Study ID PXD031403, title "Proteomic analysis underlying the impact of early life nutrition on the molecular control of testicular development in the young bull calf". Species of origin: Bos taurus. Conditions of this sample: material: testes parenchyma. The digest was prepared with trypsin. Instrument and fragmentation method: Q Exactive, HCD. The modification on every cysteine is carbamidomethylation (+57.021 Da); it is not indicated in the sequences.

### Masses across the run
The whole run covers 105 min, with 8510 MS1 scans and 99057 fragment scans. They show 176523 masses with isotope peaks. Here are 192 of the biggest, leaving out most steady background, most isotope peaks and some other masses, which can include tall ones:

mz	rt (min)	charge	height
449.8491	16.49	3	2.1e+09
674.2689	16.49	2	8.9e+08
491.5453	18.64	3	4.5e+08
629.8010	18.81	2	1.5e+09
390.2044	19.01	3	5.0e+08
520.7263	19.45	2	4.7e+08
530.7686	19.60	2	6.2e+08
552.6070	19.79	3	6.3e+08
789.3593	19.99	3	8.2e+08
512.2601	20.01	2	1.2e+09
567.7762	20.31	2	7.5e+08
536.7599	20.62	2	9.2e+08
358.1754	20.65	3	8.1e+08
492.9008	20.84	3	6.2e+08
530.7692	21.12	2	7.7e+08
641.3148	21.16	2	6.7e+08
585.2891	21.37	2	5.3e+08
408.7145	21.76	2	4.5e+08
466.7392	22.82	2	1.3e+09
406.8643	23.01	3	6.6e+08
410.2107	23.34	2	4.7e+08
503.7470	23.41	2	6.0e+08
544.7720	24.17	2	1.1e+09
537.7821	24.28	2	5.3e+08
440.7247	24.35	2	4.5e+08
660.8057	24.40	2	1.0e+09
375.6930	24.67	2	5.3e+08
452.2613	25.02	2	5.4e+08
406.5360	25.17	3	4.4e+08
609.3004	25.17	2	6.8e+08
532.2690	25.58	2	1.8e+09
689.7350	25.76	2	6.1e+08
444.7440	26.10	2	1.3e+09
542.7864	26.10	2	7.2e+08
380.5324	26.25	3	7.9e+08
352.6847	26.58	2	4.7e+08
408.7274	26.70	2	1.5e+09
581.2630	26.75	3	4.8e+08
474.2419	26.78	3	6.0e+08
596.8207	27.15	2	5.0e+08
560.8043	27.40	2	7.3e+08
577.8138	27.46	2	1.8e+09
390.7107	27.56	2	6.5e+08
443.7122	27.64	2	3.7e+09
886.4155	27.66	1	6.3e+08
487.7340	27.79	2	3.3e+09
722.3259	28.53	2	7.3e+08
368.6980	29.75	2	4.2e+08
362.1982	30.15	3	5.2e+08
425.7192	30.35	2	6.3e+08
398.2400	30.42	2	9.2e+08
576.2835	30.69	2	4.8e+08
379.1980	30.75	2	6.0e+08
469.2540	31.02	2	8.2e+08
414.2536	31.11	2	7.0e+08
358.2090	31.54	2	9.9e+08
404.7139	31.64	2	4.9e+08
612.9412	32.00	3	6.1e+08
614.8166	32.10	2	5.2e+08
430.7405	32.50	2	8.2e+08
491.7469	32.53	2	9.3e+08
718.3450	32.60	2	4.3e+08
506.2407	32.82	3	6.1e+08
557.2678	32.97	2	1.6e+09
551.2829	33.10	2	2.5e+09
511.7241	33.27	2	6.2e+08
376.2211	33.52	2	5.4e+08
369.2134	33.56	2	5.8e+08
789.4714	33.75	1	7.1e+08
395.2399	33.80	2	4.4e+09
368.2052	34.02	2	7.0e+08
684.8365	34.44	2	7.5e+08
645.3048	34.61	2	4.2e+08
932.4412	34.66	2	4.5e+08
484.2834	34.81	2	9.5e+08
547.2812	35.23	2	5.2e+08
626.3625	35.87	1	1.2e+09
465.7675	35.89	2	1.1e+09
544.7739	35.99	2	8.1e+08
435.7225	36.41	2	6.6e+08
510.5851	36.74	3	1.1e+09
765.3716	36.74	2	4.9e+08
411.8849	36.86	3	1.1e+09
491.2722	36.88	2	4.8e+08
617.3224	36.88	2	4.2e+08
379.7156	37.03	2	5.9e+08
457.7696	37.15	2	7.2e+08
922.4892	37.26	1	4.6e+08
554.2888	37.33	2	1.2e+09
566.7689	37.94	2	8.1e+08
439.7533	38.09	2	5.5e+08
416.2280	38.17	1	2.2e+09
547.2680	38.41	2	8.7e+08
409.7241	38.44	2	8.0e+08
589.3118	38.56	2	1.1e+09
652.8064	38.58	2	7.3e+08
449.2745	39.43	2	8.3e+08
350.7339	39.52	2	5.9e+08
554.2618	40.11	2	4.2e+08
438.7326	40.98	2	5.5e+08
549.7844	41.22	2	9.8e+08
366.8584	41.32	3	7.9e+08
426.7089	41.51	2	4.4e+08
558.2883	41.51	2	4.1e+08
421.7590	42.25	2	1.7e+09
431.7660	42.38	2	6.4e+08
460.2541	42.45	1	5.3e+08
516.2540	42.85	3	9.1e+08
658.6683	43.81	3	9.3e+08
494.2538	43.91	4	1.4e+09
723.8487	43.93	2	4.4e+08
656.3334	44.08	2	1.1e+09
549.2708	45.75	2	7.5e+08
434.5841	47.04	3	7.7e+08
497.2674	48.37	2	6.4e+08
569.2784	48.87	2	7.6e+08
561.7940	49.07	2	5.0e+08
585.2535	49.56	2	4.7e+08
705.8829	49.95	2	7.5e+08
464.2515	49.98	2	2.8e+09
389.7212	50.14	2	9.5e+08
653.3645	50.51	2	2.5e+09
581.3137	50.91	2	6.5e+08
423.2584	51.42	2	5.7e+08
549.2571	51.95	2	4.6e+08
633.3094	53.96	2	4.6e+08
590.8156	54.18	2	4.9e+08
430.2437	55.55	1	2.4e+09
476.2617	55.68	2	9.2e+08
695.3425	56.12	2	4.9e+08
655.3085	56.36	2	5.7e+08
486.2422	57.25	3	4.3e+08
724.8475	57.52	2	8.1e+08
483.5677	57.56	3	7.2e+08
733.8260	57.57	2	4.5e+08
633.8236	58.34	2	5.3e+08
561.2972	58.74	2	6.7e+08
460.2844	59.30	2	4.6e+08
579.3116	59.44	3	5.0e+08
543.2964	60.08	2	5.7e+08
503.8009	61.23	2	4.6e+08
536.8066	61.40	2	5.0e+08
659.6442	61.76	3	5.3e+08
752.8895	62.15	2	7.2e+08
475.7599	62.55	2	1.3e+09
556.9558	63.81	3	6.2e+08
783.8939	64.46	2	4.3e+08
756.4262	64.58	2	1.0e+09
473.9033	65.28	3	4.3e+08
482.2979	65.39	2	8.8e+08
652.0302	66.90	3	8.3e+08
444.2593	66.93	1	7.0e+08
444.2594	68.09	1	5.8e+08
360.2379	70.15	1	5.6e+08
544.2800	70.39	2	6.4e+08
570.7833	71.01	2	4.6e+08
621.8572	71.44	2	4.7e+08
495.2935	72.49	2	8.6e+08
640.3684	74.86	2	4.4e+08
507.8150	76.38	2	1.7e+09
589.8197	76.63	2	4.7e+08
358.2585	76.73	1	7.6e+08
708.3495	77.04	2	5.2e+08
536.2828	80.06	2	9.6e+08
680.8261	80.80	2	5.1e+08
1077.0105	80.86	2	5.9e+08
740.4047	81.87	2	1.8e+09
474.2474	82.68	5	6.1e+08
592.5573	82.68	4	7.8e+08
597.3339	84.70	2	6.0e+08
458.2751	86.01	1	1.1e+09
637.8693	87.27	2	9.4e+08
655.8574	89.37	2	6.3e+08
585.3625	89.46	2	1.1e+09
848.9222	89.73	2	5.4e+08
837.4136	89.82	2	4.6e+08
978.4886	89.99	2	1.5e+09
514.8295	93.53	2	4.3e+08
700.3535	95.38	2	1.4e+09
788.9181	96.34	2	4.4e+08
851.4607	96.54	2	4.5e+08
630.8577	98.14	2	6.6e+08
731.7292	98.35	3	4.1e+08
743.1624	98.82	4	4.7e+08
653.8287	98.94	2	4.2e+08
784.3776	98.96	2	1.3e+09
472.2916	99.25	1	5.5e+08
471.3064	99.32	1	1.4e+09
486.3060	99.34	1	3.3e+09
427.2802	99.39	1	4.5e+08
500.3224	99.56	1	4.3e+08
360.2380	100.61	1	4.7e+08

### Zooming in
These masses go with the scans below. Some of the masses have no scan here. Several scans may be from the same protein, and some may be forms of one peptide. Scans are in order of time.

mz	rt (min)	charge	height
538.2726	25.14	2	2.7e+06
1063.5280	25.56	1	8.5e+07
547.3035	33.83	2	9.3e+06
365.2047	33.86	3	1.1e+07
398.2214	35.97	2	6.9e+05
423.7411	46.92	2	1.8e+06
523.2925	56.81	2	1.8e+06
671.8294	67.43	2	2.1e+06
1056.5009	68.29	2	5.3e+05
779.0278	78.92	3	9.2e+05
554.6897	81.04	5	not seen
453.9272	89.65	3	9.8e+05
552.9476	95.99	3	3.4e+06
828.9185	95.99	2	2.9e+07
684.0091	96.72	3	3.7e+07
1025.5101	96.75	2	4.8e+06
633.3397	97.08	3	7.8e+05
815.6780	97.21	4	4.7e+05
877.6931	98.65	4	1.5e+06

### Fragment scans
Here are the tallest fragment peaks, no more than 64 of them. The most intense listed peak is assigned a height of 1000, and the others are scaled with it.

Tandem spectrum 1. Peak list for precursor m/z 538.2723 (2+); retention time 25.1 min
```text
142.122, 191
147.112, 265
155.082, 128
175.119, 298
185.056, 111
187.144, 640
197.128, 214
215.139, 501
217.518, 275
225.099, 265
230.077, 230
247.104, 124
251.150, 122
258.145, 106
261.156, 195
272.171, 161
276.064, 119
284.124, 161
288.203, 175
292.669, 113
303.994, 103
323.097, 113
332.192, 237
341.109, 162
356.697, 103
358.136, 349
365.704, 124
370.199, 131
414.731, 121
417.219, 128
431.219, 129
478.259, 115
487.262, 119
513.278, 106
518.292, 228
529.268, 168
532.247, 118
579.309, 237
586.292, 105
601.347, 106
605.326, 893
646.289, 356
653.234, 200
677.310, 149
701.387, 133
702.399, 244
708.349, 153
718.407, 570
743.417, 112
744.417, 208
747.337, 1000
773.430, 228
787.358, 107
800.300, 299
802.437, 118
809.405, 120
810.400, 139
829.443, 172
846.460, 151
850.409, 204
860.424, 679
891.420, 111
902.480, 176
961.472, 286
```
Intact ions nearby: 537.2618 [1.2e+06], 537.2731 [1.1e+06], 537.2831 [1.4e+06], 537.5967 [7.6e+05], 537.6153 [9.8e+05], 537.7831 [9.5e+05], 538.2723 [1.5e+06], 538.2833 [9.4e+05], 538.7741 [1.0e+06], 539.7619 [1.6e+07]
Peptide call: DNQLSSVANK
Match confidence: confident, 99%
Competing matches: none
Source protein: Nucleolar and coiled-body phosphoprotein 1 (NOLC1, A0A3Q1MIW9)
Explained peaks: y(1) at 147.11; y(2) at 261.16; y(3) at 332.19; y(5) at 518.29; y(6) at 605.33; y(7) at 718.41; y(8) at 846.46; b(2) at 230.08; b(3) at 358.14; y(7)-NH3 at 701.39; y(8)-NH3 at 829.44; y(8)-H2O²⁺ at 414.73; b(3)-NH3 at 341.11; parent-H2O²⁺ at 529.27; int(SVA) at 258.15

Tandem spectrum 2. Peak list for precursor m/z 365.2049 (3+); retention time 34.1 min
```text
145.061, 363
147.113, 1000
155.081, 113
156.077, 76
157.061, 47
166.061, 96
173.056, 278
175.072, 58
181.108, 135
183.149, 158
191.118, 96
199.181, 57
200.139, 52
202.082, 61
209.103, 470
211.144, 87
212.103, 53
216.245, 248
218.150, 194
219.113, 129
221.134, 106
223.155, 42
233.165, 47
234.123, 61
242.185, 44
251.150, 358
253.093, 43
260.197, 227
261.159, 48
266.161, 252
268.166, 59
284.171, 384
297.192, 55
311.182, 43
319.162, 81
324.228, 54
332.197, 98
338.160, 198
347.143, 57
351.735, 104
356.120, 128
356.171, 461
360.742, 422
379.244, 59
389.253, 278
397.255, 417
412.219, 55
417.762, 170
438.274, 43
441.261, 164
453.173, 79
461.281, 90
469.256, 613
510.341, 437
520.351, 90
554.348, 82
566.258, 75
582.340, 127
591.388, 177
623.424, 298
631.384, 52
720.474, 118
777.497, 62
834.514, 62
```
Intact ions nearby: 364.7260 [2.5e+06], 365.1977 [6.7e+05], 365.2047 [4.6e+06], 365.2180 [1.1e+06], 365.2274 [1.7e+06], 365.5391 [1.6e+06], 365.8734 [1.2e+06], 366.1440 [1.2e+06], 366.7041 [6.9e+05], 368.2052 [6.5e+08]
Peptide call: GDSGGPLIIHK
Match confidence: confident, 99%
Competing matches: none
Source protein: Complement factor B (CFB, P81187)
Explained peaks: y(1) at 147.11; y(2) at 284.17; y(3) at 397.26; y(4) at 510.34; y(5) at 623.42; y(6) at 720.47; y(6)²⁺ at 360.74; y(7) at 777.50; y(7)²⁺ at 389.25; y(8) at 834.51; y(8)²⁺ at 417.76; y(9)²⁺ at 461.28; b(2) at 173.06; y(2)-H2O at 266.16; y(3)-H2O at 379.24; b(5)-H2O at 356.12; b(6)-H2O at 453.17; b(7)-H2O at 566.26; a(2) at 145.06; int(GP) at 155.08; int(PL-CO) at 183.15; int(SGG) at 202.08; int(PL) at 211.14; int(GGP) at 212.10; int(IH-CO) at 223.16; int(IH) at 251.15; int(GPL) at 268.17; int(PLI) at 324.23

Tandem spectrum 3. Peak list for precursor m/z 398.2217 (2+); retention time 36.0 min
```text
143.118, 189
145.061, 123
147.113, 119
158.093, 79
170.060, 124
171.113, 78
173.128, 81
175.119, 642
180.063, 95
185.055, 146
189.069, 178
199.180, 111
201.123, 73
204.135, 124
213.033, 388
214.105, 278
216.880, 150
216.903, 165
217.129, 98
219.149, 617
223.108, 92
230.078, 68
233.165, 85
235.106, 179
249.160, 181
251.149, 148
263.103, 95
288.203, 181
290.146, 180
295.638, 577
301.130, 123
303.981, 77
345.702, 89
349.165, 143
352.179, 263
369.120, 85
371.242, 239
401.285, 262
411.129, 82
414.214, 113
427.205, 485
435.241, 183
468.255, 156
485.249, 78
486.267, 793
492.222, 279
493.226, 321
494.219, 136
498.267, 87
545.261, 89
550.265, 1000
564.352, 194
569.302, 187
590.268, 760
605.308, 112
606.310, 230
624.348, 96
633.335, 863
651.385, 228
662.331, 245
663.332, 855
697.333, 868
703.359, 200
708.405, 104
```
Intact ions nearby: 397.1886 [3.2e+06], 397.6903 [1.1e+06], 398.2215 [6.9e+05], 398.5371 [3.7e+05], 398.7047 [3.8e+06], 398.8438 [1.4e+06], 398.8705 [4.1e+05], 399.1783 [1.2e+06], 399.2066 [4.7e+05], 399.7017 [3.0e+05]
Peptide call: SGSYLIR
Match confidence: probable, 90%
Competing matches: none
Source protein: Ras GTPase-activating protein 1 (RASA1, P09851)
Explained peaks: y(1) at 175.12; y(2) at 288.20; y(3) at 401.29; y(4) at 564.35; y(5) at 651.39; y(6) at 708.41; b(2) at 145.06; y(1)-NH3 at 158.09; y(6)-H2O²⁺ at 345.70

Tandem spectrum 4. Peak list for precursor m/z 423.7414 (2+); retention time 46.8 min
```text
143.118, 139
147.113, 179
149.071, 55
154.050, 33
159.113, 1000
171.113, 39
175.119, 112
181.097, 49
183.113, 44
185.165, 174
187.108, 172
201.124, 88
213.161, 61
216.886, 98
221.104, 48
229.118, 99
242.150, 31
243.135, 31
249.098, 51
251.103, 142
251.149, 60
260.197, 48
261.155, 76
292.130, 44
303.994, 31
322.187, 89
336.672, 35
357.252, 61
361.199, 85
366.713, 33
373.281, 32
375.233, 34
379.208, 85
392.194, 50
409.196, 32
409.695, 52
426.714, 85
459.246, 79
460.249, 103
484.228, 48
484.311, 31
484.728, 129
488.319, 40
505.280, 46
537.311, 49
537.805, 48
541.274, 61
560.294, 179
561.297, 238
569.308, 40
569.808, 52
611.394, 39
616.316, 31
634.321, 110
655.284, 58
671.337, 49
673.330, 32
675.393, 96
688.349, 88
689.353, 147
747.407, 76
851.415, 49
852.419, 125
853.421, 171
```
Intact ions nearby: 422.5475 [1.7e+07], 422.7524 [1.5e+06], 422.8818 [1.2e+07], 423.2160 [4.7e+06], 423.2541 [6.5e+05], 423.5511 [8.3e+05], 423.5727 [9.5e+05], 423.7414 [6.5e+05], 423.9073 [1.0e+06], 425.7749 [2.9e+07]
Peptide call: VLELMNK
Match confidence: probable, 90%
Competing matches: none
Source protein: Nuclear pore complex protein Nup93 (NUP93, A5PJZ5)
Explained peaks: y(1) at 147.11; y(2) at 261.16; y(3) at 392.19; y(4) at 505.28; y(5) at 634.32; y(6) at 747.41; b(2) at 213.16; y(5)-H2O at 616.32; a(2) at 185.17
Likely also present: SVIDYQTHFR, 3+, precursor 422.55. Ions: y(1) at 175.12; b(2) at 187.11; y(2) at 322.19; y(3) at 459.25; y(4) at 560.29; y(5) at 688.35; y(6) at 851.42

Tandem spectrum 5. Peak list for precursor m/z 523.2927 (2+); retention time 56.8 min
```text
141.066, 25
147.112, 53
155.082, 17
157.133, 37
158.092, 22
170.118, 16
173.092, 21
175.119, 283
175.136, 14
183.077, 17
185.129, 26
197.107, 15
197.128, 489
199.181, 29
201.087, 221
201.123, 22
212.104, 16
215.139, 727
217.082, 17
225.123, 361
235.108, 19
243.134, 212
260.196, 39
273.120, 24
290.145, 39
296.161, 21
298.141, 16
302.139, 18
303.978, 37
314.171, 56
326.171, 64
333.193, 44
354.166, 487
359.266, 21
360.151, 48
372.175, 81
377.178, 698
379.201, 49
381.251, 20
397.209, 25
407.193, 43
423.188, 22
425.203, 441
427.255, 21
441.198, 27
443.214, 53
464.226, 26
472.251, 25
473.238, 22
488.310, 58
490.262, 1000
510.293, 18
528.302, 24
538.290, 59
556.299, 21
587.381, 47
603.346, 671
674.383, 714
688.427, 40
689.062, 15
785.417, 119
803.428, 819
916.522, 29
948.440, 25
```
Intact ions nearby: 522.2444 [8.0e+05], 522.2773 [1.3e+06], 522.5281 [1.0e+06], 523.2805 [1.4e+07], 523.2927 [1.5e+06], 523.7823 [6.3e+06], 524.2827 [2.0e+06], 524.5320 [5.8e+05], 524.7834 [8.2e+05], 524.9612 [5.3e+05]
Peptide call: ELDTVEVLK
Match confidence: confident, 99%
Competing matches: none
Source protein: Nischarin (NISCH, F1N322)
Explained peaks: y(1) at 147.11; y(2) at 260.20; y(3) at 359.27; y(4) at 488.31; y(5) at 587.38; y(6) at 688.43; y(8) at 916.52; b(2) at 243.13; b(2)-H2O at 225.12; b(4)-H2O at 441.20; a(2) at 215.14
Likely also present: ELEALISDR, 2+, precursor 523.28. Ions: y(1) at 175.12; y(2) at 290.15; b(3) at 372.18; y(3) at 377.18; b(4) at 443.21; y(4) at 490.26; b(5) at 556.30; y(5) at 603.35; y(6) at 674.38; y(7) at 803.43

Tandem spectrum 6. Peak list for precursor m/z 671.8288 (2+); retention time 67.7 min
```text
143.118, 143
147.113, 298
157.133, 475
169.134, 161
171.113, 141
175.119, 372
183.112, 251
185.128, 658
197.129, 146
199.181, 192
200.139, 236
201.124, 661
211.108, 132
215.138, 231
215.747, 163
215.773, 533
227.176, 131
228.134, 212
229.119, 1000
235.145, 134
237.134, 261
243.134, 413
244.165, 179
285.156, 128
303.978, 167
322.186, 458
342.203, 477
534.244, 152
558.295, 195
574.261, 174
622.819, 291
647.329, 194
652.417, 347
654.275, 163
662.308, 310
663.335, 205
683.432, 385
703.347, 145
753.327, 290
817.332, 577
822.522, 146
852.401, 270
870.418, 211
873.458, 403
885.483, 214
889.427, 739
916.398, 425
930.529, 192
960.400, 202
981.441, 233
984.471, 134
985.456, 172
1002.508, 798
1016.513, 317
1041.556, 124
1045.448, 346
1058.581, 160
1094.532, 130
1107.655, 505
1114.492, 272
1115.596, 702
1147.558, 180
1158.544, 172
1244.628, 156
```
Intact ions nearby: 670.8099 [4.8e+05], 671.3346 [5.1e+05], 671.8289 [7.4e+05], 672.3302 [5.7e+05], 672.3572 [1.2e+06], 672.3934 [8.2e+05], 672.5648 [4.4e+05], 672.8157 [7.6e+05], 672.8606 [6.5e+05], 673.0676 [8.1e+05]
Peptide call: ALLEVYNM[Oxidation]MSR
Match confidence: possible, 60%
Competing matches: ALLEVYNMM[Oxidation]SR [unlikely, 35%]
Same sequence; the site is what is uncertain.
Source protein: Complement factor B (CFB, P81187)
Explained peaks (best match): y(1) at 175.12; y(5) at 654.28; y(6) at 817.33; y(7) at 916.40; y(8) at 1045.45; y(9) at 1158.54; b(2) at 185.13; y(7)-CH4SO at 852.40; y(8)-CH4SO at 981.44; y(9)-CH4SO at 1094.53; a(2) at 157.13
Likely also present: VELLNQLEEEK, 2+, precursor 672.36. Ions: y(1) at 147.11; b(2) at 229.12; b(3) at 342.20; y(4) at 534.24; y(5) at 647.33; y(7) at 889.43; y(8) at 1002.51; y(9) at 1115.60

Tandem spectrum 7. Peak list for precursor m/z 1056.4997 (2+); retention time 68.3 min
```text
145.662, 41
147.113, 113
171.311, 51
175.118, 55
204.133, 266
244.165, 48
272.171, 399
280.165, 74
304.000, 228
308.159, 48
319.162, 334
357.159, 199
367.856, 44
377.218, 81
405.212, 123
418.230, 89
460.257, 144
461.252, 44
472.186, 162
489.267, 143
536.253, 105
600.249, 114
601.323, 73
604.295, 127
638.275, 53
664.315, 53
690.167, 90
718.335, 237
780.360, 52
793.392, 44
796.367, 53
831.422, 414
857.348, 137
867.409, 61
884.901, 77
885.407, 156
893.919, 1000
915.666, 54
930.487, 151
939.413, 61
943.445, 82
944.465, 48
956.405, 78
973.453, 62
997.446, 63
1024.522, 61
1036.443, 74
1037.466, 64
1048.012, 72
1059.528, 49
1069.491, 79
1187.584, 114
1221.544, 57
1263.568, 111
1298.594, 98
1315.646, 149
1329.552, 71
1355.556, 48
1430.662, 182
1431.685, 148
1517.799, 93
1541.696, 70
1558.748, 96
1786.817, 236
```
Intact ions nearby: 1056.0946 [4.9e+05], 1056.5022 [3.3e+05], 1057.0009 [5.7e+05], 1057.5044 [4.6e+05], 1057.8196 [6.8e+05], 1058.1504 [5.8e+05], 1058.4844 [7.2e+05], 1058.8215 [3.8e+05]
Peptide call: EPVPMQDQEQVLNDAVDGK
Match confidence: confident, 99%
Competing matches: none
Source protein: Ras GTPase-activating protein 1 (RASA1, P09851)
Explained peaks: y(1) at 147.11; y(2) at 204.13; y(3) at 319.16; y(4) at 418.23; y(5) at 489.27; y(6) at 604.30; y(7) at 718.34; y(8) at 831.42; y(9) at 930.49; y(11) at 1187.58; y(12) at 1315.65; y(13) at 1430.66; y(14) at 1558.75; y(16) at 1786.82; y(16)²⁺ at 893.92; y(17)²⁺ at 943.45; y(14)-NH3 at 1541.70; y(16)-H2O²⁺ at 884.90; y(16)-NH3²⁺ at 885.41; b(3)-H2O at 308.16; b(4)-H2O at 405.21; b(5)-H2O at 536.25; b(6)-H2O at 664.32; b(9)-H2O at 1036.44; b(11)-H2O at 1263.57; int(PMQ) at 357.16; int(PMQD) at 472.19

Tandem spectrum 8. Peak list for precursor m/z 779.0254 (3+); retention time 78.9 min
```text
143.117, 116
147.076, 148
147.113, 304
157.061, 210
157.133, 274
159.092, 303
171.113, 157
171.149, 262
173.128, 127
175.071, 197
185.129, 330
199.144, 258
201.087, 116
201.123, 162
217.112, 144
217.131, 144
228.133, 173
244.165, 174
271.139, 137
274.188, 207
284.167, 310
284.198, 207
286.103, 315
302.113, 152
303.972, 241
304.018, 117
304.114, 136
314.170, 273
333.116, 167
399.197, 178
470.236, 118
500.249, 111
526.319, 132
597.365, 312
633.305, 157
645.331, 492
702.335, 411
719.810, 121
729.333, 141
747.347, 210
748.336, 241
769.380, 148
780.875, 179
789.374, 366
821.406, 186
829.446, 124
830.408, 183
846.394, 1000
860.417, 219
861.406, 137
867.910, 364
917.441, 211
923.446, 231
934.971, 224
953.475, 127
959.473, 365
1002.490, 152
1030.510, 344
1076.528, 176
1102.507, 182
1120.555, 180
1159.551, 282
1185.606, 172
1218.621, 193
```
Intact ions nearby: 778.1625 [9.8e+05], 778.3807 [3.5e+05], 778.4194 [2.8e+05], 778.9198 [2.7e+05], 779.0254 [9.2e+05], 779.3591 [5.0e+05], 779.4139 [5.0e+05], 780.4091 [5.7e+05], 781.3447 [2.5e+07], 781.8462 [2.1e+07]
Peptide call: SSEADWVTDQLN[Deamidated]QINYADHK
Match confidence: unlikely, 30%
Competing matches: SSEADWVTDQLNQIN[Deamidated]YADHK [unlikely, 30%]; SSEADWVTDQ[Deamidated]LNQINYADHK [unlikely, 15%]; SSEADWVTDQLNQ[Deamidated]INYADHK [unlikely, 10%]
Same sequence; the site is what is uncertain.
Source protein: Complement factor B (CFB, P81187)
Explained peaks (best match): y(1) at 147.11; y(2) at 284.17; y(3) at 399.20; y(4) at 470.24; y(5) at 633.31; y(6) at 747.35; y(7) at 860.42; y(13)²⁺ at 780.88; y(14)²⁺ at 830.41; y(15)²⁺ at 923.45; b(2) at 175.07; b(3) at 304.11; y(6)-H2O at 729.33; y(14)-H2O²⁺ at 821.41; b(2)-H2O at 157.06; b(3)-H2O at 286.10; a(2) at 147.08; immonium W at 159.09

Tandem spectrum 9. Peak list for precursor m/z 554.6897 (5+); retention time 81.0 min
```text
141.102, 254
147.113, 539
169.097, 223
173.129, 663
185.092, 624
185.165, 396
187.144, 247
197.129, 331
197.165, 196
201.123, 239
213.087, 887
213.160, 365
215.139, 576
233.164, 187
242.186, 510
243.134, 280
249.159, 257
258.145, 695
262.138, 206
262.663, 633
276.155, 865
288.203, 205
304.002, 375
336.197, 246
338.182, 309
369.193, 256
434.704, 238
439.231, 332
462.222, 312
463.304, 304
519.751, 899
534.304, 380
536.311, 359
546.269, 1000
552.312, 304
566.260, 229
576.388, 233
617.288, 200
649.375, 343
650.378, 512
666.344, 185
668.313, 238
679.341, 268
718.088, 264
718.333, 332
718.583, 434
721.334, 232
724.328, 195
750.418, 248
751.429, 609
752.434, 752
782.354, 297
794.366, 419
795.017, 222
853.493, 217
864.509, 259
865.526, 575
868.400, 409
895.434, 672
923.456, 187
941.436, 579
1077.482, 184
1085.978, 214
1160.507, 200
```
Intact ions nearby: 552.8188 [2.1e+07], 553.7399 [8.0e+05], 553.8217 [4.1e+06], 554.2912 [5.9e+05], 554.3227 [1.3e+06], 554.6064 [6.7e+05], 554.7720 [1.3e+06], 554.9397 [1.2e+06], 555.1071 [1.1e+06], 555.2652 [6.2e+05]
Peptide call: HVIIIMTDGLHNM[Oxidation]GGDPVTVIHDIR
Match confidence: unlikely, 30%
Competing matches: HVIIIM[Oxidation]TDGLHNMGGDPVTVIHDIR [unlikely, 25%]
Same sequence; the site is what is uncertain.
Source protein: Complement factor B (CFB, P81187), if the peptide is right
Explained peaks (best match): y(2) at 288.20; y(7) at 853.49; b(4) at 463.30; b(5) at 576.39; y(4)-NH3²⁺ at 262.14

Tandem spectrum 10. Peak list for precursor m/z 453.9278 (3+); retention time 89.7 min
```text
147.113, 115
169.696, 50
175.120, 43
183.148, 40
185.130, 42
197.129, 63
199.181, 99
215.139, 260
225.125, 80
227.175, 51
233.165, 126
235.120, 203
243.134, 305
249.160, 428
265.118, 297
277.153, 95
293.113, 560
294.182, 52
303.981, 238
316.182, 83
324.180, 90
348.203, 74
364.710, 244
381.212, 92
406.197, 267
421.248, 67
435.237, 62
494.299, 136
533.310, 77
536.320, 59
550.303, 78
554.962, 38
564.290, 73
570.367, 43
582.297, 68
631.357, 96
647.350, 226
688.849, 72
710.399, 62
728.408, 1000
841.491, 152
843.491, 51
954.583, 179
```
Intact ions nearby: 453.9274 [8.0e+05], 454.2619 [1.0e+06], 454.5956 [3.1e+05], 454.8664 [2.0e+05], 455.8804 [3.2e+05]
Peptide call: IYELLPHISFK
Match confidence: confident, 99%
Competing matches: none
Source protein: Eukaryotic translation initiation factor 4E family member 3 (EIF4E3, A0AAA9S9N7)
Explained peaks: y(1) at 147.11; y(2) at 294.18; y(3) at 381.21; y(4) at 494.30; y(5) at 631.36; y(5)²⁺ at 316.18; y(6) at 728.41; y(6)²⁺ at 364.71; y(7) at 841.49; y(7)²⁺ at 421.25; y(8) at 954.58; b(2) at 277.15; b(3) at 406.20; y(6)-H2O at 710.40; y(9)-H2O²⁺ at 533.31; a(2) at 249.16; int(LL-CO) at 199.18; int(EL-CO) at 215.14; int(EL-H2O) at 225.13; int(LL) at 227.18; int(PH) at 235.12; int(EL) at 243.13; int(YE-CO) at 265.12; int(YE) at 293.11; int(LPH) at 348.20; int(PHIS) at 435.24

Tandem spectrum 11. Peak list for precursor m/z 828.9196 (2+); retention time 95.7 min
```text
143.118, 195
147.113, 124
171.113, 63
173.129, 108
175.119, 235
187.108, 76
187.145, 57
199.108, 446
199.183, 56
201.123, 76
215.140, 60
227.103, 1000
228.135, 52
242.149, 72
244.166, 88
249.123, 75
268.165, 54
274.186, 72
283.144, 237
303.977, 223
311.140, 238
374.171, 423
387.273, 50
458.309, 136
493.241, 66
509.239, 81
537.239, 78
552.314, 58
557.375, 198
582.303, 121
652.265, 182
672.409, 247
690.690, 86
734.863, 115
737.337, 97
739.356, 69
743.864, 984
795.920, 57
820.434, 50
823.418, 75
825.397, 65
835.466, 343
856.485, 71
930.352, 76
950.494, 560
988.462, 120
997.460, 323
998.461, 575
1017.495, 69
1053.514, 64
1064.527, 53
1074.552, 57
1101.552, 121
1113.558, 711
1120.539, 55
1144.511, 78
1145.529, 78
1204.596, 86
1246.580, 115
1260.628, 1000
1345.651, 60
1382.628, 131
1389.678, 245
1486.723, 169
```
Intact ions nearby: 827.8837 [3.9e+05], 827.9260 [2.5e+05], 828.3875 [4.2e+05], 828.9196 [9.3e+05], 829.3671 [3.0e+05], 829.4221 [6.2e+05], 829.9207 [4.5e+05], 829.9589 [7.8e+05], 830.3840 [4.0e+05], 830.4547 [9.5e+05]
Peptide call: GIPEFYDYDVALVR
Match confidence: confident, 99%
Competing matches: none
Source protein: Complement factor B (CFB, P81187)
Explained peaks: y(1) at 175.12; y(2) at 274.19; y(3) at 387.27; y(4) at 458.31; y(5) at 557.38; y(6) at 672.41; y(7) at 835.47; y(8) at 950.49; y(9) at 1113.56; y(10) at 1260.63; y(11) at 1389.68; y(12) at 1486.72; y(12)²⁺ at 743.86; b(2) at 171.11; b(3) at 268.17; y(12)-H2O²⁺ at 734.86; a(2) at 143.12; int(PE-CO) at 199.11; int(PE) at 227.10; int(FY-CO) at 283.14; int(FY) at 311.14; int(PEF) at 374.17; int(PEFY) at 537.24; int(PEFYD) at 652.27

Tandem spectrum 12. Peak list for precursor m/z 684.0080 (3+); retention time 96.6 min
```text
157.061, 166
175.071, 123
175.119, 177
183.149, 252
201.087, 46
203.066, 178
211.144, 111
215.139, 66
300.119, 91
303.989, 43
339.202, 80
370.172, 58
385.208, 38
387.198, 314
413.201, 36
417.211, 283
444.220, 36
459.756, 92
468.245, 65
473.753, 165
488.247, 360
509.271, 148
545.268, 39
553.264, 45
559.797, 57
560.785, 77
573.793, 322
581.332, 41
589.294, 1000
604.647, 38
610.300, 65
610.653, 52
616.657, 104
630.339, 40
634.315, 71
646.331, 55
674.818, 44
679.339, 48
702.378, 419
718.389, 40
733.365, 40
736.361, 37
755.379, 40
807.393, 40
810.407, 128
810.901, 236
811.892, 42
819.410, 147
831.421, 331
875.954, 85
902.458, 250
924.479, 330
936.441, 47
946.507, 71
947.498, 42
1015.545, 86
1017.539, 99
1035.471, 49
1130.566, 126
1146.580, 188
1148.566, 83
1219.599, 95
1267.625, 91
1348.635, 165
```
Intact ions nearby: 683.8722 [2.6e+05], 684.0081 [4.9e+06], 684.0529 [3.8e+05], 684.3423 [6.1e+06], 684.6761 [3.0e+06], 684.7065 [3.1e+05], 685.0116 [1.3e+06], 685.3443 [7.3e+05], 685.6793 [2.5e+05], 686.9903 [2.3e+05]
Peptide call: SDPIQELHDLAEITTPDR
Match confidence: confident, 99%
Competing matches: none
Source protein: Endoplasmic reticulum resident protein 44 (ERP44, Q3T0L2)
Explained peaks: y(1) at 175.12; y(3) at 387.20; y(4) at 488.25; y(5) at 589.29; y(6) at 702.38; y(7) at 831.42; y(8) at 902.46; y(9) at 1015.55; y(10) at 1130.57; y(11) at 1267.63; y(11)²⁺ at 634.32; y(13)²⁺ at 755.38; y(14)²⁺ at 819.41; y(15)²⁺ at 875.95; y(16)²⁺ at 924.48; y(16)³⁺ at 616.66; b(2) at 203.07; b(3) at 300.12; b(4) at 413.20; b(9) at 1035.47; b(10) at 1148.57; b(11) at 1219.60; b(11)²⁺ at 610.30; b(12) at 1348.64; b(12)²⁺ at 674.82; y(3)-NH3 at 370.17; y(14)-H2O²⁺ at 810.41; y(14)-NH3²⁺ at 810.90; a(2) at 175.07; a(4) at 385.21; int(PI-CO) at 183.15; int(AE) at 201.09; int(PI) at 211.14; int(IT) at 215.14; int(PIQ) at 339.20; int(PIQE) at 468.25; int(PIQEL) at 581.33; int(PIQELH) at 718.39

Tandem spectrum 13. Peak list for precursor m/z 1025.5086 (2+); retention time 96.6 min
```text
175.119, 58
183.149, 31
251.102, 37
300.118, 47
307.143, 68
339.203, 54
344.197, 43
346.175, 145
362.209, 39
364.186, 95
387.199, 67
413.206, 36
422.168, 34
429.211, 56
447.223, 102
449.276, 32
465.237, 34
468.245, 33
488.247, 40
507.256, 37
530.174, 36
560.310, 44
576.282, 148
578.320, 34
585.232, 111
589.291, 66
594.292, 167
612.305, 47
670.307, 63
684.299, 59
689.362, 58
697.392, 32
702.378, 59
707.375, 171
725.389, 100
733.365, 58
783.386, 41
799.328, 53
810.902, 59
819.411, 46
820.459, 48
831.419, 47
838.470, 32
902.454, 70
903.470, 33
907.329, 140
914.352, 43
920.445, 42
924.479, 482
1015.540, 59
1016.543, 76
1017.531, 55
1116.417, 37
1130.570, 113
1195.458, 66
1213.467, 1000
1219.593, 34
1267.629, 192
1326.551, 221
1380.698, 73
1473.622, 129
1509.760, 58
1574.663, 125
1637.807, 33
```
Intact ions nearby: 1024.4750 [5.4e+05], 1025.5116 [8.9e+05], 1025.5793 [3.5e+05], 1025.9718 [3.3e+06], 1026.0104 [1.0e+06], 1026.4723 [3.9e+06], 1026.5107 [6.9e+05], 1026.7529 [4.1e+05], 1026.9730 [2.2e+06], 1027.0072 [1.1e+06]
Same neutral mass as scan 12, in a different charge state and at about the same time. Shared peaks include that scan's y(6), y(7), y(8), y(9), y(10), y(11), y(14)²⁺ and y(16)²⁺.
Peptide call: SDPIQELHDLAEITTPDR
Match confidence: confident, 99%
Competing matches: none
Source protein: Endoplasmic reticulum resident protein 44 (ERP44, Q3T0L2)
Explained peaks: y(1) at 175.12; y(3) at 387.20; y(4) at 488.25; y(5) at 589.29; y(6) at 702.38; y(7) at 831.42; y(8) at 902.45; y(9) at 1015.54; y(10) at 1130.57; y(11) at 1267.63; y(12) at 1380.70; y(13) at 1509.76; y(14) at 1637.81; y(14)²⁺ at 819.41; y(16)²⁺ at 924.48; b(3) at 300.12; b(4) at 413.21; b(6) at 670.31; b(7) at 783.39; b(8) at 920.45; b(11) at 1219.59; y(14)-NH3²⁺ at 810.90; int(PIQ) at 339.20; int(PIQE) at 468.25
Likely also present: ISYLTFLPSDDDVYDCK, 2+, precursor 1025.97. Ions: y(2) at 307.14; b(3) at 364.19; y(3) at 422.17; b(5) at 578.32; y(4) at 585.23; y(5) at 684.30; b(6) at 725.39; y(6) at 799.33; b(7) at 838.47; y(7) at 914.35; y(9) at 1116.42; y(10) at 1213.47; y(11) at 1326.55; y(12) at 1473.62; y(13) at 1574.66

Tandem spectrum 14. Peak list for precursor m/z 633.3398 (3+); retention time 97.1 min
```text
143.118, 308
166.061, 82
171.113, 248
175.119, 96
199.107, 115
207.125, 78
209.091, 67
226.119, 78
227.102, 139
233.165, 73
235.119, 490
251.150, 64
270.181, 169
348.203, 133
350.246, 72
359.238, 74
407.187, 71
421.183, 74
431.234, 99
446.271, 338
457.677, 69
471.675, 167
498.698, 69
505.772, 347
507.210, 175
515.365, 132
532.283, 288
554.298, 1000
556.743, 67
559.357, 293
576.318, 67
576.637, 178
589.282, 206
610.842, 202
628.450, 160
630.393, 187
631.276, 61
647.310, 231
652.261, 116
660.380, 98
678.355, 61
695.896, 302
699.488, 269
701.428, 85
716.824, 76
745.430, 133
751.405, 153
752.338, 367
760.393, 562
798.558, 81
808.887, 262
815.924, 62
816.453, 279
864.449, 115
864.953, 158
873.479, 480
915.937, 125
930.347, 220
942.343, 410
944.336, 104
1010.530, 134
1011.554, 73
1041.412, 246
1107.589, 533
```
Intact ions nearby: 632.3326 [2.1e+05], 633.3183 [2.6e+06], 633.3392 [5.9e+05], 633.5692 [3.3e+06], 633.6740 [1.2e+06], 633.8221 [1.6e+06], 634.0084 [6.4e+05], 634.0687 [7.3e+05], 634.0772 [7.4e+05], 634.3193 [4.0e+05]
Against scan 11, the neutral mass is about 241.17 Da heavier. Shared peaks include that scan's b(2). Shifted by that mass, divided by the ion's charge: that scan's y(2) to 515.37 (y(4) here), y(3) to 628.45 (y(5) here), y(4) to 699.49 (y(6) here), y(5) to 798.56 (y(7) here), y(12)²⁺ to 864.45 (y(14)²⁺ here).
Peptide call: GIPEFYDYDVALVRLK
Match confidence: probable, 90%
Competing matches: none
Source protein: Complement factor B (CFB, P81187)
Explained peaks: y(4) at 515.37; y(5) at 628.45; y(6) at 699.49; y(6)²⁺ at 350.25; y(7) at 798.56; y(12)²⁺ at 751.41; y(13)²⁺ at 815.92; y(14)²⁺ at 864.45; y(14)³⁺ at 576.64; b(2) at 171.11; a(2) at 143.12; y(14)²⁺ M+1 at 864.95

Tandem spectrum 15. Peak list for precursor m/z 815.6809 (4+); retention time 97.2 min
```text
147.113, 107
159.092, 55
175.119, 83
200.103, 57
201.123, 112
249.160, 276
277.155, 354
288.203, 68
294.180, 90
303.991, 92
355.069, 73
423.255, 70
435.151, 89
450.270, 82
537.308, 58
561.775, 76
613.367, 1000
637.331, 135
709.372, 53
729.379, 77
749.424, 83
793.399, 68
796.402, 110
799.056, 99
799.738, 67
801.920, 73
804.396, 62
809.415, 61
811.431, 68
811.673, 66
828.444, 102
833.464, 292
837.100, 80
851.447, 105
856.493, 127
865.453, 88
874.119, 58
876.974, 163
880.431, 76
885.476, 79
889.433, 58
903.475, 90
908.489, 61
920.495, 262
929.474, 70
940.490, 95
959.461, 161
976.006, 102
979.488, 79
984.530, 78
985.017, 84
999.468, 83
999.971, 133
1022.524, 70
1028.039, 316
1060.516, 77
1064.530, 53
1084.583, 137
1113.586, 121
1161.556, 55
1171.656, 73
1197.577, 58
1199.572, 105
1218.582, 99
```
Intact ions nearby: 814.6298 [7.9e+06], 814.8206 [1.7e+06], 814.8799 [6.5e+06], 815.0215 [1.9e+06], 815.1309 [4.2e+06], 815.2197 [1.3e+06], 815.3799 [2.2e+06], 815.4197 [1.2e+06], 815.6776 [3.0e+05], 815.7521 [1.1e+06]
Peptide call: LERPVIHIDQTGENVLVETLNHELYEAK
Match confidence: probable, 90%
Competing matches: none
Source protein: Amine oxidase [flavin-containing] B (MAOB, P56560)
Explained peaks: y(1) at 147.11; y(7) at 889.43; y(17)²⁺ at 979.49; b(7)²⁺ at 423.26; b(9)²⁺ at 537.31; b(14)²⁺ at 801.92; b(15)²⁺ at 851.45; y(2)-NH3 at 201.12; y(21)-NH3²⁺ at 1199.57; b(14)-NH3²⁺ at 793.40; parent-NH3⁴⁺ at 811.43

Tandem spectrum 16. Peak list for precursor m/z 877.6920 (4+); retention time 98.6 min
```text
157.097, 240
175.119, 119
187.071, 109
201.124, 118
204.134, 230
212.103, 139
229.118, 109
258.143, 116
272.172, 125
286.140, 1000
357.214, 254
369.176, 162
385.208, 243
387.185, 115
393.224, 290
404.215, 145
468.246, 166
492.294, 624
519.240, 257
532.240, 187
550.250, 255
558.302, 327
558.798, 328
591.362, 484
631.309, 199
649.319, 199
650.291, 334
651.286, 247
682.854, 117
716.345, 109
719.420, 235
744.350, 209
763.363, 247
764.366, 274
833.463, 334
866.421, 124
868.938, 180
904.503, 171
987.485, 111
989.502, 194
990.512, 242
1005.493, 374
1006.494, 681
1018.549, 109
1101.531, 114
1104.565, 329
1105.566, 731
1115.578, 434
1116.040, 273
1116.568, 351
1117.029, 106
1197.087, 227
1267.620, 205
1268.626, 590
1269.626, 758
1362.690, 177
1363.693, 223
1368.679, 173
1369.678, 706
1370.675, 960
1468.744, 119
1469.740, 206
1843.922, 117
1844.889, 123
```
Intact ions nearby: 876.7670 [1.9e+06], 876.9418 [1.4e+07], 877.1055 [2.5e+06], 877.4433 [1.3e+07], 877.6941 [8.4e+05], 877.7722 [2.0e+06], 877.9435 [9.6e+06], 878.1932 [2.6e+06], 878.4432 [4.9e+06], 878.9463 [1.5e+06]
Peptide call: FSQMLHPIFEEASNVIKEEYPNANQVVFAR
Match confidence: probable, 90%
Competing matches: none
Source protein: Endoplasmic reticulum resident protein 44 (ERP44, Q3T0L2)
Explained peaks: y(1) at 175.12; y(3) at 393.22; y(4) at 492.29; y(5) at 591.36; y(6) at 719.42; y(7) at 833.46; y(8) at 904.50; y(9) at 1018.55; y(10)²⁺ at 558.30; b(6) at 744.35; b(16) at 1843.92; b(20)²⁺ at 1197.09; y(22)-H2O²⁺ at 1268.63; int(KEE-H2O) at 369.18; int(KEE) at 387.19; int(KEEY) at 550.25; y(10)²⁺ M+1 at 558.80
Likely also present: VGEVTYVELLMDAEGK, 2+, precursor 876.94. Ions: b(2) at 157.10; y(2) at 204.13; b(3) at 286.14; b(4) at 385.21; y(4) at 404.22; y(5) at 519.24; b(6) at 649.32; y(7) at 763.36; b(9) at 990.51; y(9) at 1005.49; y(10) at 1104.57; y(11) at 1267.62; y(12) at 1368.68

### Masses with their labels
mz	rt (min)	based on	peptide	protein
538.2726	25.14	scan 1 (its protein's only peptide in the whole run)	DNQLSSVANK	NOLC1 (rests on one peptide)
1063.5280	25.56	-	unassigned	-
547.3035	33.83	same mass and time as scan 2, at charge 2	GDSGGPLIIHK	CFB
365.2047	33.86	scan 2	GDSGGPLIIHK	CFB
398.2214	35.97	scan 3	SGSYLIR	RASA1
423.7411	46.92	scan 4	VLELMNK	NUP93
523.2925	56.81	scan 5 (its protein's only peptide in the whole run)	ELDTVEVLK	NISCH (rests on one peptide)
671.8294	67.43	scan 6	ALLEVYNM[Oxidation]MSR (site uncertain)	CFB
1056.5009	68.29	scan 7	EPVPMQDQEQVLNDAVDGK	RASA1
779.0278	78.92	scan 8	SSEADWVTDQLN[Deamidated]QINYADHK (site uncertain)	CFB
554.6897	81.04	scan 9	HVIIIMTDGLHNM[Oxidation]GGDPVTVIHDIR (only a guess)	CFB, if the peptide is right
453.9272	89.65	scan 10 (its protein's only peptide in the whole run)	IYELLPHISFK	EIF4E3 (rests on one peptide)
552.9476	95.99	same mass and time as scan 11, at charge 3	GIPEFYDYDVALVR	CFB
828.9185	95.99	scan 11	GIPEFYDYDVALVR	CFB
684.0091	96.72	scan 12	SDPIQELHDLAEITTPDR	ERP44
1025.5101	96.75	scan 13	SDPIQELHDLAEITTPDR	ERP44
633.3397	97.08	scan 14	GIPEFYDYDVALVRLK	CFB
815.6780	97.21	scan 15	LERPVIHIDQTGENVLVETLNHELYEAK	MAOB
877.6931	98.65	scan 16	FSQMLHPIFEEASNVIKEEYPNANQVVFAR	ERP44

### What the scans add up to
- Scans 2, 6, 8, 11 and 14: 5 peptides of Complement factor B (CFB, P81187). These scans cover residues 329-348, 358-368, 568-583 and 697-707 of its 761 residues. Scan 9 may belong here too.
- Scans 3 and 7: 2 peptides of Ras GTPase-activating protein 1 (RASA1, P09851). These scans cover residues 198-204 and 436-454 of its 1044 residues.
- Scans 12, 13 and 16: 2 peptides of Endoplasmic reticulum resident protein 44 (ERP44, Q3T0L2). These scans cover residues 60-89 and 141-158 of its 406 residues.